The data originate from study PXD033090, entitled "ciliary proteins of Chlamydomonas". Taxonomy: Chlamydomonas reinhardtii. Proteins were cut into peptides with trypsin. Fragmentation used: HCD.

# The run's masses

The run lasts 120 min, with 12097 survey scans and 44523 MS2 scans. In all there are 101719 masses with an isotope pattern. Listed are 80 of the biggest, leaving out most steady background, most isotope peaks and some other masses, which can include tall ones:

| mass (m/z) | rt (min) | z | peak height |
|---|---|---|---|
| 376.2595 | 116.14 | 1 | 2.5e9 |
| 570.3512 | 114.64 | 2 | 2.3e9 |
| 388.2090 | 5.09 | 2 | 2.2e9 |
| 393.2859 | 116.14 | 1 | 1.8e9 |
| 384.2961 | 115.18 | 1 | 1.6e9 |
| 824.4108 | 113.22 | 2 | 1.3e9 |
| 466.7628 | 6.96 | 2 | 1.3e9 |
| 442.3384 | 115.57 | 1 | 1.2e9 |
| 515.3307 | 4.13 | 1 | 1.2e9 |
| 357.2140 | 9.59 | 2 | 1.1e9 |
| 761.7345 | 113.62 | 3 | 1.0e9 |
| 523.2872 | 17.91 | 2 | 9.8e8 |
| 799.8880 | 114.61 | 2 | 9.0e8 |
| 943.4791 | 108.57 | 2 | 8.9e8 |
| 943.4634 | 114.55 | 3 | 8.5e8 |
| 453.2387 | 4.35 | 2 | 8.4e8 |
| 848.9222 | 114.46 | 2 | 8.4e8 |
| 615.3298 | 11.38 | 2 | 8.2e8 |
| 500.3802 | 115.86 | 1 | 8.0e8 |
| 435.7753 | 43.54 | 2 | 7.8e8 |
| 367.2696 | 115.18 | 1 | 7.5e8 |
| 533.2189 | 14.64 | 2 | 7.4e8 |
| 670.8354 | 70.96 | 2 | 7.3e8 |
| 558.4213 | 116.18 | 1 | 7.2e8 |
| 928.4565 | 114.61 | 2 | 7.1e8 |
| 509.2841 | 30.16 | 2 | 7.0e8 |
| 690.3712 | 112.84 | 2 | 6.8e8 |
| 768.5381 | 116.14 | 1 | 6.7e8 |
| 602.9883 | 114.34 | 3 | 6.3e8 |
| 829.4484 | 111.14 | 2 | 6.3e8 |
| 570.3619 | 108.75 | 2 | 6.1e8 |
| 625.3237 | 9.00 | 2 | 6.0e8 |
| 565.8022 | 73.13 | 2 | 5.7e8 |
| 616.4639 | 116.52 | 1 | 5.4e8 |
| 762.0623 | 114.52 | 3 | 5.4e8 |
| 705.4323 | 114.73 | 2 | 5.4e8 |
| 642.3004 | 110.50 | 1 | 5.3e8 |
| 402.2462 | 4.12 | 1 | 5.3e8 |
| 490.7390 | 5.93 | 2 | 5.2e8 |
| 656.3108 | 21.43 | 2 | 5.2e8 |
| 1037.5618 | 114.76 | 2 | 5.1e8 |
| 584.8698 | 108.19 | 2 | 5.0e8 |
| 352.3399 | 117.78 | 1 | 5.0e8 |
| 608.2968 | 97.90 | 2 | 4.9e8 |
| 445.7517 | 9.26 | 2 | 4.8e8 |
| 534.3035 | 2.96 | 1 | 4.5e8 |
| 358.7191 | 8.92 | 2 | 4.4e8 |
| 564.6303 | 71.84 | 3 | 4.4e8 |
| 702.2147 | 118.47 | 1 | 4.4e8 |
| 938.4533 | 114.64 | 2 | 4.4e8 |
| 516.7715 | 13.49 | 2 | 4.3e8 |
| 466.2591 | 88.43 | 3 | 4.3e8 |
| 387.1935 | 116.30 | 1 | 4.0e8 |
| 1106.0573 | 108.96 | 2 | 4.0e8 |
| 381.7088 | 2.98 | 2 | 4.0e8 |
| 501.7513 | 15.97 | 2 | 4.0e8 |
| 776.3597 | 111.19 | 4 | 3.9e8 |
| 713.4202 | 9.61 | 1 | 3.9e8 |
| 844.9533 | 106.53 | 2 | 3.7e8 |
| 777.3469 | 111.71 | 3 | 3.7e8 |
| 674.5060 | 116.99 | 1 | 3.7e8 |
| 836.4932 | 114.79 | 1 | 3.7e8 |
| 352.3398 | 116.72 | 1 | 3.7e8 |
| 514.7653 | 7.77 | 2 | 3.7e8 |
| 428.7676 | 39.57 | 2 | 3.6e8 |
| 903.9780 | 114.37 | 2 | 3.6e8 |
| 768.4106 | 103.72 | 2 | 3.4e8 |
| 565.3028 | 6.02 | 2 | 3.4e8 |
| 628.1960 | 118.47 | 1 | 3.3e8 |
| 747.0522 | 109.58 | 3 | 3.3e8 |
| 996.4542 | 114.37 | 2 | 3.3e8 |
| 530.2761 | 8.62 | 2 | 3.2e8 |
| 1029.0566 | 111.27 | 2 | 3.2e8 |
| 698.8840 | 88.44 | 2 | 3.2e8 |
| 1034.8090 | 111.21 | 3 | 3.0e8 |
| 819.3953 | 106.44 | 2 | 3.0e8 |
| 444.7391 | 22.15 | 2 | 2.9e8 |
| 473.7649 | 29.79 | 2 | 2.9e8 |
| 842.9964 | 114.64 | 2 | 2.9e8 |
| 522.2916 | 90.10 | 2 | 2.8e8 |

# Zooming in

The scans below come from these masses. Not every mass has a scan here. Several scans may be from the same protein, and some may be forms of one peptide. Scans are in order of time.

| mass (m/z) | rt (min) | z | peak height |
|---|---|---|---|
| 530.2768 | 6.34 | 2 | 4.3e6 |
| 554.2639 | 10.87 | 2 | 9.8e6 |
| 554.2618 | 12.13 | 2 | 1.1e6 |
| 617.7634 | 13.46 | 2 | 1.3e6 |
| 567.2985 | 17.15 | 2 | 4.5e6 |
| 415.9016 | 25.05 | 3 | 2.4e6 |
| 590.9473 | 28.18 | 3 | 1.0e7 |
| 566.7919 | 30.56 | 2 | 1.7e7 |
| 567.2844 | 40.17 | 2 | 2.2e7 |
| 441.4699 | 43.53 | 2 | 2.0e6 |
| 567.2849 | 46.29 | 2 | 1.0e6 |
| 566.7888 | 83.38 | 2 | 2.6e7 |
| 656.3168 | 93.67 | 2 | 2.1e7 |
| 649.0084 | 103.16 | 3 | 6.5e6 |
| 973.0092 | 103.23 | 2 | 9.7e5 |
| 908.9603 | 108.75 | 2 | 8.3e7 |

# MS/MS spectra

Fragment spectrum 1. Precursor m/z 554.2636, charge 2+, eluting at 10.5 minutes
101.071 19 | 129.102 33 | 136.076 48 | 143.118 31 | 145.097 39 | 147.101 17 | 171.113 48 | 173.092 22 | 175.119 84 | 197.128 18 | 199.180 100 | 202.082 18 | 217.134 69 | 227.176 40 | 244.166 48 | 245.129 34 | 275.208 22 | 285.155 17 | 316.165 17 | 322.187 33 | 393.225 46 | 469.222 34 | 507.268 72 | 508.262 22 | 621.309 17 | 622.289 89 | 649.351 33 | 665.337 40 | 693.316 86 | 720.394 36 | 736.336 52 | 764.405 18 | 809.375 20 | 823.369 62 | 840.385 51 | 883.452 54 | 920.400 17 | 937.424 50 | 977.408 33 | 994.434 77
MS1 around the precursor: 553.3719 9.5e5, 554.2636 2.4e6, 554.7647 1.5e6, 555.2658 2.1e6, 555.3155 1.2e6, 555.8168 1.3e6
What it could be:
1. LGNSNN[+0.9840]NAFR (prob. 0.50)
2. LGNSN[+0.9840]NNAFR (prob. 0.40)
3. LGNSNNN[+0.9840]AFR (prob. 0.05)
Same sequence; the site is what is uncertain.
Marked peaks, taking the likeliest candidate: 143.118 [a2+], 171.113 [b2+], 175.119 [y1+], 202.082 [int. NS], 285.155 [b3+], 322.187 [y2+], 393.225 [y3+], 507.268 [y4+], 622.289 [y5+], 736.336 [y6+], 823.369 [y7+], 977.408 [y9-NH3+], 994.434 [y9+]

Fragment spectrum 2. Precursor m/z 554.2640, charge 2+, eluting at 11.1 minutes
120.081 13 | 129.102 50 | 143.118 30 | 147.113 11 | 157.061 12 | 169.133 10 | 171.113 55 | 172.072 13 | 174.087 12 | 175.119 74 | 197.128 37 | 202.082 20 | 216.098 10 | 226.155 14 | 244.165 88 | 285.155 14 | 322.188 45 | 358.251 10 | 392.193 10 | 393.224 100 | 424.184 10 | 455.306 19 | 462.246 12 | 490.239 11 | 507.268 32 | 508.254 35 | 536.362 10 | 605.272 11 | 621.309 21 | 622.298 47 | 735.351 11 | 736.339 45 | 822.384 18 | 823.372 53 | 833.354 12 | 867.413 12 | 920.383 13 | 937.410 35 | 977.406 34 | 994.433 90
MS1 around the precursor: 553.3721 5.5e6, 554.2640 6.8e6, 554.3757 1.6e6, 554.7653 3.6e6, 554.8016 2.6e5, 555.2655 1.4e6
What it could be:
1. LGNSNN[+0.9840]NAFR (prob. 0.40)
2. LGNSNNN[+0.9840]AFR (prob. 0.35)
3. LGNSN[+0.9840]NNAFR (prob. 0.20)
Same sequence; the site is what is uncertain.
Marked peaks, taking the likeliest candidate: 120.081 [imm F], 143.118 [a2+], 171.113 [b2+], 172.072 [int. GN], 174.087 [int. NS-CO], 175.119 [y1+], 202.082 [int. NS], 285.155 [b3+], 322.188 [y2+], 393.224 [y3+], 490.239 [y4-NH3+], 507.268 [y4+], 605.272 [y5-NH3+], 622.298 [y5+], 736.339 [y6+], 823.372 [y7+], 920.383 [y8-NH3+], 937.410 [y8+], 977.406 [y9-NH3+], 994.433 [y9+]

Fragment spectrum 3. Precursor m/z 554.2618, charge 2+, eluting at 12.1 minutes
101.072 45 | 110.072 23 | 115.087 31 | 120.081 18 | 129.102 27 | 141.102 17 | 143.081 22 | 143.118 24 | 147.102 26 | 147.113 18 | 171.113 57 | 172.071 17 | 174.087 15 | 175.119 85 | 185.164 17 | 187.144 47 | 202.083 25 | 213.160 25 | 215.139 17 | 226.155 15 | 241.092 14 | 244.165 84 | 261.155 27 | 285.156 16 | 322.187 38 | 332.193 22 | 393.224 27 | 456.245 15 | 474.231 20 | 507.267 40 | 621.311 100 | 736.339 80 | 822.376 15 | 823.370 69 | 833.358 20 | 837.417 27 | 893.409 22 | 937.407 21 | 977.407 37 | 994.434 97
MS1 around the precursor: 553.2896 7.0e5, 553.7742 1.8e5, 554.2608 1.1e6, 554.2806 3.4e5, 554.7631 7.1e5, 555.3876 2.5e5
What it could be:
1. LGNSN[+0.9840]NNAFR (prob. 0.95)
Marked peaks: 120.081 [imm F], 143.118 [a2+], 171.113 [b2+], 172.071 [int. GN], 174.087 [int. NS-CO], 175.119 [y1+], 202.083 [int. NS], 285.156 [b3+], 322.187 [y2+], 393.224 [y3+], 507.267 [y4+], 621.311 [y5+], 736.339 [y6+], 823.370 [y7+], 937.407 [y8+], 977.407 [y9-NH3+], 994.434 [y9+]

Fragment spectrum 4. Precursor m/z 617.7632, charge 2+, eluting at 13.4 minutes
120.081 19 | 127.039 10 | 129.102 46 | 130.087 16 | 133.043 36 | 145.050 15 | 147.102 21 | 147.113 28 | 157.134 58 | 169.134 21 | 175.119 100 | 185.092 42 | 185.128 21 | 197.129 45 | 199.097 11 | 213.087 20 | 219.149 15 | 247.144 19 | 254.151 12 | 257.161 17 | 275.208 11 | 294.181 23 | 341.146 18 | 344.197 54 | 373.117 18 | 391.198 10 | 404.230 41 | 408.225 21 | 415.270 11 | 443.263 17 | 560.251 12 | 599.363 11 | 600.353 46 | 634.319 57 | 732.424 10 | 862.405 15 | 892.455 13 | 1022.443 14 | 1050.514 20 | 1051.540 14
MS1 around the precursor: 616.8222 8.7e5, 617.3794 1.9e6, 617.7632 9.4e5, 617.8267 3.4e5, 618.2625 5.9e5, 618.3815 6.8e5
What it could be:
1. DPC[+57.0215]NNPENFK (prob. 0.99)
Marked peaks: 120.081 [imm F], 129.102 [y1-H2O+], 130.087 [y1-NH3+], 133.043 [imm C(cam)], 147.113 [y1+], 185.092 [a2+], 213.087 [b2+], 294.181 [y2+], 341.146 [int. NPE], 373.117 [b3+], 391.198 [y3-NH3+], 408.225 [y3+], 560.251 [y9++], 634.319 [y5+], 862.405 [y7+], 1022.443 [y8+]

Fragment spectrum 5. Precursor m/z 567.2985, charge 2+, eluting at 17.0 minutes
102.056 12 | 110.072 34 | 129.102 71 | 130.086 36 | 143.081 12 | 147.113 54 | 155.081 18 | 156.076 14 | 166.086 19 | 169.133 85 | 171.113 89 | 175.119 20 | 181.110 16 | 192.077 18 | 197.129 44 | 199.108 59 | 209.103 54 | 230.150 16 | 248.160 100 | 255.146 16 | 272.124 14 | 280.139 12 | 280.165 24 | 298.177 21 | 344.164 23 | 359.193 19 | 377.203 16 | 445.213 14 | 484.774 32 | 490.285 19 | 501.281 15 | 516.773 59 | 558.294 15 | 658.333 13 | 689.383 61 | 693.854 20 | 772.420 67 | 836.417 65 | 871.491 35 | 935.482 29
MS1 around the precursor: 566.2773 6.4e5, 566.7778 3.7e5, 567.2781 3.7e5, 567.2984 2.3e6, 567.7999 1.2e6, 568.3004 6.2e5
What it could be:
1. TPVM[+15.9949]AQLETK (prob. 0.99)
Marked peaks: 102.056 [imm E], 129.102 [y1-H2O+], 130.086 [y1-NH3+], 147.113 [y1+], 169.133 [int. PV-CO], 171.113 [a2+], 197.129 [int. PV], 199.108 [b2+], 230.150 [y2-H2O+], 248.160 [y2+], 280.165 [b3-H2O+], 298.177 [b3+], 344.164 [int. PVM[+15.9949]], 359.193 [y3-H2O+], 377.203 [y3+], 445.213 [b4+], 484.774 [y9-CH4SO++], 490.285 [y4+], 516.773 [y9++], 558.294 [p-H2O++], 689.383 [y6+], 772.420 [y7-CH4SO+], 836.417 [y7+], 871.491 [y8-CH4SO+], 935.482 [y8+]

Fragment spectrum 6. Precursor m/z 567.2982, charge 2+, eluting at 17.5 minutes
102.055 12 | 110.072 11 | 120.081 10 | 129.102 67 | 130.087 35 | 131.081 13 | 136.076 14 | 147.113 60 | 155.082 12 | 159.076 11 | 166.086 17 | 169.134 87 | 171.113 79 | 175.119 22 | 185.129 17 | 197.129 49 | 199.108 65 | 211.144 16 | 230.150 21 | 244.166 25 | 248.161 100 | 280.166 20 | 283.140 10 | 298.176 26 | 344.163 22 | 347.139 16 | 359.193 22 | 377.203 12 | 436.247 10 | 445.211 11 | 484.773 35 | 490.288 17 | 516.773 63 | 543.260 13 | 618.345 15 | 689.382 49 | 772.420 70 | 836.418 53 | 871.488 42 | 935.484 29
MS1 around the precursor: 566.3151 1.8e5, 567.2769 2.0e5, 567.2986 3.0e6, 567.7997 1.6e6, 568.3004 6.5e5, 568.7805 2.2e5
The same precursor as scan 5. The peaks in common include that scan's y1+, y2+, y3+, y4+, y6+, y7+, y8+ and y9++.
What it could be:
1. TPVM[+15.9949]AQLETK (prob. 0.99)
Marked peaks: 102.055 [imm E], 129.102 [y1-H2O+], 130.087 [y1-NH3+], 147.113 [y1+], 169.134 [int. PV-CO], 171.113 [a2+], 197.129 [int. PV], 199.108 [b2+], 230.150 [y2-H2O+], 248.161 [y2+], 280.166 [b3-H2O+], 298.176 [b3+], 344.163 [int. PVM[+15.9949]], 347.139 [int. M[+15.9949]AQ], 359.193 [y3-H2O+], 377.203 [y3+], 445.211 [b4+], 484.773 [y9-CH4SO++], 490.288 [y4+], 516.773 [y9++], 543.260 [int. PVM[+15.9949]AQ], 618.345 [y5+], 689.382 [y6+], 772.420 [y7-CH4SO+], 836.418 [y7+], 871.488 [y8-CH4SO+], 935.484 [y8+]

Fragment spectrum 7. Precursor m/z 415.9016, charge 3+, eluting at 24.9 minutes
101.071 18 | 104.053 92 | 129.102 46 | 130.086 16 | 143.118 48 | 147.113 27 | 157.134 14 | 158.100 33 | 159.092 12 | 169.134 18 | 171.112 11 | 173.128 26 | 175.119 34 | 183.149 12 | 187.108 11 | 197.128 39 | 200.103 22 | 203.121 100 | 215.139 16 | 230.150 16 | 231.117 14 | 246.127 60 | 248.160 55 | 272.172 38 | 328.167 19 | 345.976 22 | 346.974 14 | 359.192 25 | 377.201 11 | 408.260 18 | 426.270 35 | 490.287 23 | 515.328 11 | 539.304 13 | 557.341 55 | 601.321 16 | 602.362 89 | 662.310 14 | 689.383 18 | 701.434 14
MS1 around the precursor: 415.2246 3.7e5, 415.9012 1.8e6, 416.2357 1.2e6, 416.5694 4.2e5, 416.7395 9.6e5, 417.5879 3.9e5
Relative to scan 5, the neutral mass is about 112.10 Da heavier. Recurring here: that scan's y1+, y2+, y3+, y4+ and y6+.
What it could be:
1. KTPVMAQLETK (prob. 0.99)
Marked peaks: 101.071 [imm Q], 104.053 [imm M], 129.102 [y1-H2O+], 130.086 [y1-NH3+], 147.113 [y1+], 230.150 [b2+], 248.160 [y2+], 328.167 [int. PVM], 359.192 [y3-H2O+], 377.201 [y3+], 408.260 [b4-H2O+], 426.270 [b4+], 490.287 [y4+], 539.304 [b5-H2O+], 601.321 [y5-NH3+], 689.383 [y6+]

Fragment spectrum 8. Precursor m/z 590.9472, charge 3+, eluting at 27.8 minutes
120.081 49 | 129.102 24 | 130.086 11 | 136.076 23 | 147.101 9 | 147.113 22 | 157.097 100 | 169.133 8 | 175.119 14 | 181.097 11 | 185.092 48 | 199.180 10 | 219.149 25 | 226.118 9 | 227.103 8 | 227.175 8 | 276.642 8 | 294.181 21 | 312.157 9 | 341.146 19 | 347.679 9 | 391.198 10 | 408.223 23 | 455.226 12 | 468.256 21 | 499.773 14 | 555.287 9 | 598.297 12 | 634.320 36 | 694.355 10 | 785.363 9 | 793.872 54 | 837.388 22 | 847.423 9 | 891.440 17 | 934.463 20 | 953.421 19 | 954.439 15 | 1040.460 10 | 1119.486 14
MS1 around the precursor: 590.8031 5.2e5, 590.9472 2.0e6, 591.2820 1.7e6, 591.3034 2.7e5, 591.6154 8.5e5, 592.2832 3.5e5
Against scan 4, the neutral mass is about 536.31 Da heavier. Recurring here: scan 4's y1+, y2+, y3+ and y5+.
What it could be:
1. PSPVRDPC[+57.0215]NNPENFK (prob. 0.99)
Marked peaks: 120.081 [imm F], 129.102 [y1-H2O+], 130.086 [y1-NH3+], 147.113 [y1+], 157.097 [a2+], 185.092 [b2+], 227.103 [int. PE], 294.181 [y2+], 341.146 [int. NPE], 391.198 [y3-NH3+], 408.223 [y3+], 468.256 [int. PVRD], 634.320 [y5+], 785.363 [y13-NH3++], 793.872 [y13++], 837.388 [y14++], 1119.486 [y9+]

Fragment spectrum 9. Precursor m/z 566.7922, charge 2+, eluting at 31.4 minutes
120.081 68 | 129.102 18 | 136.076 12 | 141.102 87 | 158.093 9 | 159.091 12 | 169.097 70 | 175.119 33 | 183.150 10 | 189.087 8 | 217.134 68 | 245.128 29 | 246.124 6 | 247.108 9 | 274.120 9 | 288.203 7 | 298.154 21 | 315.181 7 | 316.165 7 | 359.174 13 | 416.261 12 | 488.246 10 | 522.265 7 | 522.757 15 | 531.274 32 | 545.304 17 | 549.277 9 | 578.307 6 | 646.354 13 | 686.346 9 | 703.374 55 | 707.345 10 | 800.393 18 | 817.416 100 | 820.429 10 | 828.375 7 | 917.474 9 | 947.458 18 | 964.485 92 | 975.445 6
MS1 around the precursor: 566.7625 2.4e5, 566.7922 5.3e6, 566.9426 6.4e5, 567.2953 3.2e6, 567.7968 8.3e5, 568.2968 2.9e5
What it could be:
1. APFNGTEQLR (prob. 0.99)
Marked peaks: 120.081 [imm F], 141.102 [a2+], 158.093 [y1-NH3+], 169.097 [b2+], 175.119 [y1+], 217.134 [int. PF-CO], 245.128 [int. PF], 288.203 [y2+], 298.154 [b3-H2O+], 316.165 [b3+], 359.174 [int. PFN], 416.261 [y3+], 522.265 [y9-H2O++], 522.757 [y9-NH3++], 531.274 [y9++], 545.304 [y4+], 646.354 [y5+], 686.346 [y6-NH3+], 703.374 [y6+], 800.393 [y7-NH3+], 817.416 [y7+], 947.458 [y8-NH3+], 964.485 [y8+]

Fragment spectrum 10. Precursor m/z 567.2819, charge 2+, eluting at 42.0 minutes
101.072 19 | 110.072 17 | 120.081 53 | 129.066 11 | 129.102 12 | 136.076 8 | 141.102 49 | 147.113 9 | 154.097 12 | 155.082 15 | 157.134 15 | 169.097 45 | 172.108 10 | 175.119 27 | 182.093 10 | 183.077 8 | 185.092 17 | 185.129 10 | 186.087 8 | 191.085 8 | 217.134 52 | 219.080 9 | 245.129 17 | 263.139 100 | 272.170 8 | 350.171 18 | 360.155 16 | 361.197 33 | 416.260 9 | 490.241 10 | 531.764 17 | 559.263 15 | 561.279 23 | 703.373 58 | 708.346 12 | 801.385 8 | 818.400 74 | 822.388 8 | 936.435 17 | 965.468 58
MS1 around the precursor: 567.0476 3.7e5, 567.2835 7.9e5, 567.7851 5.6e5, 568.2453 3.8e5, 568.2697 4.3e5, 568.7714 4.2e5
Compared with scan 9, this peptide measures about 0.98 Da heavier. Shared peaks include that scan's b2+, y1+, y3+ and y6+. Shifted by that mass, divided by the ion's charge: that scan's y7+ to 818.400, y8+ to 965.468, y9++ to 531.764.
What it could be:
1. APFN[+0.9840]GTEQLR (prob. 0.99)
Marked peaks: 101.072 [imm Q], 120.081 [imm F], 141.102 [a2+], 169.097 [b2+], 175.119 [y1+], 217.134 [int. PF-CO], 245.129 [int. PF], 360.155 [int. PFN[+0.9840]], 416.260 [y3+], 531.764 [y9++], 703.373 [y6+], 818.400 [y7+], 965.468 [y8+]

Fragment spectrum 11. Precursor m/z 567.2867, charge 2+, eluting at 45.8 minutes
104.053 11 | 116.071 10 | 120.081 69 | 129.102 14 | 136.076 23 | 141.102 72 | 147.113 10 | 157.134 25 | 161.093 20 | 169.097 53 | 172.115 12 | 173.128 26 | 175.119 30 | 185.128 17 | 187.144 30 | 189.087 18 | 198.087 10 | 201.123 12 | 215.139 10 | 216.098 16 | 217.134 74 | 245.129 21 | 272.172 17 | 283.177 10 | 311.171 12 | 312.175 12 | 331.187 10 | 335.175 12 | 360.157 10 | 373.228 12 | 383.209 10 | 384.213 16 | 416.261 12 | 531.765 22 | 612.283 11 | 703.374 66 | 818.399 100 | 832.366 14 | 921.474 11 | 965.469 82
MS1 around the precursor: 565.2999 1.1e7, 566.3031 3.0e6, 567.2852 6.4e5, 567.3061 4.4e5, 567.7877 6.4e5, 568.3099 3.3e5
The same precursor as scan 10, but 4 min later. Recurring here: that scan's b2+, y1+, y3+, y6+, y7+, y8+ and y9++.
What it could be:
1. APFN[+0.9840]GTEQLR (prob. 0.99)
Marked peaks: 120.081 [imm F], 141.102 [a2+], 169.097 [b2+], 175.119 [y1+], 217.134 [int. PF-CO], 245.129 [int. PF], 360.157 [int. PFN[+0.9840]], 416.261 [y3+], 531.765 [y9++], 703.374 [y6+], 818.399 [y7+], 965.469 [y8+]

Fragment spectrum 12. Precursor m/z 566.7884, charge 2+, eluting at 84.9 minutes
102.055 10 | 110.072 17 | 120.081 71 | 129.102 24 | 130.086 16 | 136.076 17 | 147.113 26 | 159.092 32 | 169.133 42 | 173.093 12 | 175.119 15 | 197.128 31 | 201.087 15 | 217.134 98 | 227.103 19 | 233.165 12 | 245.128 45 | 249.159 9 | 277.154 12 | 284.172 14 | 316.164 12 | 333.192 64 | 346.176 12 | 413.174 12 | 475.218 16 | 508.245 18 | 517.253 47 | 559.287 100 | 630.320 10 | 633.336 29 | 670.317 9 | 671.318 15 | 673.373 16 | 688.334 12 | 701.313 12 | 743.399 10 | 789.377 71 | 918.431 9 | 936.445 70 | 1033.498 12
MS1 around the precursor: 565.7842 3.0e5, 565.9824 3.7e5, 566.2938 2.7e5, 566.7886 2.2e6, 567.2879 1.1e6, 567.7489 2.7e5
What it could be:
1. VPFTEPEWK (prob. 0.99)
Marked peaks: 102.055 [imm E], 120.081 [imm F], 129.102 [y1-H2O+], 130.086 [y1-NH3+], 147.113 [y1+], 159.092 [imm W], 169.133 [a2+], 197.128 [b2+], 217.134 [int. PF-CO], 227.103 [int. EP], 245.128 [int. PF], 316.164 [y2-NH3+], 333.192 [y2+], 346.176 [int. PFT], 475.218 [int. PFTE], 508.245 [y8-H2O++], 517.253 [y8++], 559.287 [y4+], 670.317 [y5-H2O+], 688.334 [y5+], 701.313 [int. PFTEPE], 789.377 [y6+], 918.431 [y7-H2O+], 936.445 [y7+], 1033.498 [y8+]

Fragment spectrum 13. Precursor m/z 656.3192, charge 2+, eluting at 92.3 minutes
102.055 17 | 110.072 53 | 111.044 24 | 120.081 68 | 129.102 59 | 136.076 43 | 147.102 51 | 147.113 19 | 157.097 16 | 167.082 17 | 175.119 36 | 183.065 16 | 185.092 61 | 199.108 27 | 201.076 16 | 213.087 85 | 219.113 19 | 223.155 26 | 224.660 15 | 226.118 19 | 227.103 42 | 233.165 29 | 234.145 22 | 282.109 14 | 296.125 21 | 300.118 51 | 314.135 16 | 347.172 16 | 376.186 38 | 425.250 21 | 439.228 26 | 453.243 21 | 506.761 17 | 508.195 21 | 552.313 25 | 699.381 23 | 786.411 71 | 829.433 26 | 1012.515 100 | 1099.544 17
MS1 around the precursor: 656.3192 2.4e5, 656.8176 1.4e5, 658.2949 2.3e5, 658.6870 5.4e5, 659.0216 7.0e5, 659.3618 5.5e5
What it could be:
1. DPSPESFIYTR (prob. 0.99)
Marked peaks: 102.055 [imm E], 120.081 [imm F], 136.076 [imm Y], 175.119 [y1+], 185.092 [a2+], 199.108 [int. PE-CO], 213.087 [b2+], 227.103 [int. PE], 282.109 [b3-H2O+], 296.125 [int. SPE-H2O], 300.118 [b3+], 314.135 [int. SPE], 439.228 [y3+], 506.761 [y8++], 552.313 [y4+], 699.381 [y5+], 786.411 [y6+], 1012.515 [y8+], 1099.544 [y9+]

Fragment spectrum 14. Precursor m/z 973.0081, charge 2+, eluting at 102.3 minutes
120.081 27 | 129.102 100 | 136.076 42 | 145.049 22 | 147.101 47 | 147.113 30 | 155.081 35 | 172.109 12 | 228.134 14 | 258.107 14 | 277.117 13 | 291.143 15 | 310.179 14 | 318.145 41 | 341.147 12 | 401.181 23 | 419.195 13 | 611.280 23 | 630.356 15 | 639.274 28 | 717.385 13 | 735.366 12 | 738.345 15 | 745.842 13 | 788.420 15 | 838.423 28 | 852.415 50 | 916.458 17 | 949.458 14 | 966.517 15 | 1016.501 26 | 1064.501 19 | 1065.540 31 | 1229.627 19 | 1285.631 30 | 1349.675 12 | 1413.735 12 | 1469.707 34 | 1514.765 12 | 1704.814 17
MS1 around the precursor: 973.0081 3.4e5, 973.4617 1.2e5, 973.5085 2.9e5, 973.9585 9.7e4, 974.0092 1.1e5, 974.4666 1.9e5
What it could be:
1. KIPGYTGYVQGLQETYK (prob. 0.90)
Marked peaks: 129.102 [y1-H2O+], 136.076 [imm Y], 147.113 [y1+], 310.179 [y2+], 318.145 [int. PGY], 639.274 [int. PGYTGY], 717.385 [b7+], 838.423 [y7+], 852.415 [y15++], 949.458 [y8-NH3+], 1065.540 [y9+], 1285.631 [y11+]

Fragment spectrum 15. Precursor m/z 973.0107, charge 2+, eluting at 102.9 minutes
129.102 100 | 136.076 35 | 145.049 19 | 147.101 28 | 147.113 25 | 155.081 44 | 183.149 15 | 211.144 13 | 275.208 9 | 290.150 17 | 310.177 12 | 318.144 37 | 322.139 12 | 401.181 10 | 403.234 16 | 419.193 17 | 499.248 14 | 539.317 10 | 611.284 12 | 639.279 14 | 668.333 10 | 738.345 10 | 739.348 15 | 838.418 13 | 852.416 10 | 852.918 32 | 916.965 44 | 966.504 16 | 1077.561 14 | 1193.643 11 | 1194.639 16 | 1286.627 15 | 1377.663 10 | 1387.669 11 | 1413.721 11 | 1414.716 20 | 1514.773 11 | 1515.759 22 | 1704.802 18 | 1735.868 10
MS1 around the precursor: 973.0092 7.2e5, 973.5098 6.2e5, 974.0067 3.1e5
What it could be:
1. IPGYTGYVQGLQETYKK (prob. 0.90)
Marked peaks: 129.102 [y1-H2O+], 136.076 [imm Y], 147.113 [y1+], 183.149 [a2+], 211.144 [b2+], 275.208 [y2+], 539.317 [y4+], 1077.561 [y9-NH3+], 1193.643 [y10+], 1194.639 [y10+ M+1], 1413.721 [y12+], 1514.773 [y13+]

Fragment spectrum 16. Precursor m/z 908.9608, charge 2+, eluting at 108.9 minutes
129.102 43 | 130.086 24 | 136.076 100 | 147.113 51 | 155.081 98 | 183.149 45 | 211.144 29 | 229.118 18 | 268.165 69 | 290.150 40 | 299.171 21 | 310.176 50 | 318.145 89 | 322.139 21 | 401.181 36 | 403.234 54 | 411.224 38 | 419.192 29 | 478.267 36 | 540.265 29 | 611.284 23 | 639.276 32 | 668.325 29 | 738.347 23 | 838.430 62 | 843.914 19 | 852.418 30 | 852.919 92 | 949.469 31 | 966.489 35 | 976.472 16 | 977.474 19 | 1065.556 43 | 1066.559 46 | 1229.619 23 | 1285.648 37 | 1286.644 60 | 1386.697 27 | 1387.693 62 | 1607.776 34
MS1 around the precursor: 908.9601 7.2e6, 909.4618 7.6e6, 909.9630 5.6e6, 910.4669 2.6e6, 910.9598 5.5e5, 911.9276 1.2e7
Relative to scan 14, this peptide measures about 128.09 Da lighter. Recurring here: scan 14's y1+, y2+, y7+, y9+, y11+ and y15++.
What it could be:
1. IPGYTGYVQGLQETYK (prob. 0.99)
Marked peaks: 129.102 [y1-H2O+], 130.086 [y1-NH3+], 136.076 [imm Y], 147.113 [y1+], 155.081 [int. PG], 183.149 [a2+], 211.144 [b2+], 268.165 [b3+], 299.171 [int. QGL], 310.176 [y2+], 318.145 [int. PGY], 322.139 [int. GYT], 411.224 [y3+], 419.192 [int. PGYT], 540.265 [y4+], 639.276 [int. PGYTGY], 668.325 [y5+], 838.430 [y7+], 852.418 [y15++], 949.469 [y8-NH3+], 966.489 [y8+], 1065.556 [y9+], 1066.559 [y9+ M+1], 1285.648 [y11+], 1386.697 [y12+]

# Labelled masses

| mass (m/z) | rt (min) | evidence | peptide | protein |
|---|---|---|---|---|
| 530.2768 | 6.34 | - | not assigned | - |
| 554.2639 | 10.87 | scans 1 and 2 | LGNSNN[+0.9840]NAFR (site uncertain) | EF-hand domain-containing protein (A8I1S7) |
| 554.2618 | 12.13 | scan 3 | LGNSN[+0.9840]NNAFR | EF-hand domain-containing protein (A8I1S7) |
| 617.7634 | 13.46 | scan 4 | DPC[+57.0215]NNPENFK | EF-hand domain-containing protein (A8I1S7) |
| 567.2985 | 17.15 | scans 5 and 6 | TPVM[+15.9949]AQLETK | EF-hand domain-containing protein (A8I1S7) |
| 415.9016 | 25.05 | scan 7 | KTPVMAQLETK | EF-hand domain-containing protein (A8I1S7) |
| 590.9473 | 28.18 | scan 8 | PSPVRDPC[+57.0215]NNPENFK | EF-hand domain-containing protein (A8I1S7) |
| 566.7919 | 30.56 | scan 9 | APFNGTEQLR | EF-hand domain-containing protein (A8I1S7) |
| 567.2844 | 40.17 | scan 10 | APFN[+0.9840]GTEQLR | EF-hand domain-containing protein (A8I1S7) |
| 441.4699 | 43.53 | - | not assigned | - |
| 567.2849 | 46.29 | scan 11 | APFN[+0.9840]GTEQLR | EF-hand domain-containing protein (A8I1S7) |
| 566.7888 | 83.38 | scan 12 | VPFTEPEWK | EF-hand domain-containing protein (A8I1S7) |
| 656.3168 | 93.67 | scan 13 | DPSPESFIYTR | EF-hand domain-containing protein (A8I1S7) |
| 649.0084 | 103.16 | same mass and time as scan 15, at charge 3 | IPGYTGYVQGLQETYKK | EF-hand domain-containing protein (A8I1S7) |
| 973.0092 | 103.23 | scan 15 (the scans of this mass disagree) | IPGYTGYVQGLQETYKK | EF-hand domain-containing protein (A8I1S7) |
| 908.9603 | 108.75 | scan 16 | IPGYTGYVQGLQETYK | EF-hand domain-containing protein (A8I1S7) |

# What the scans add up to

- Scans 1, 2, 3, 4, 5, 6, 7, 8, 9, 10, 11, 12, 13, 14, 15 and 16: 11 peptides of EF-hand domain-containing protein (CHLRE_10g466650v5, A8I1S7). These scans cover residues 8-54, 61-75, 122-131 and 177-186 of its 352 residues.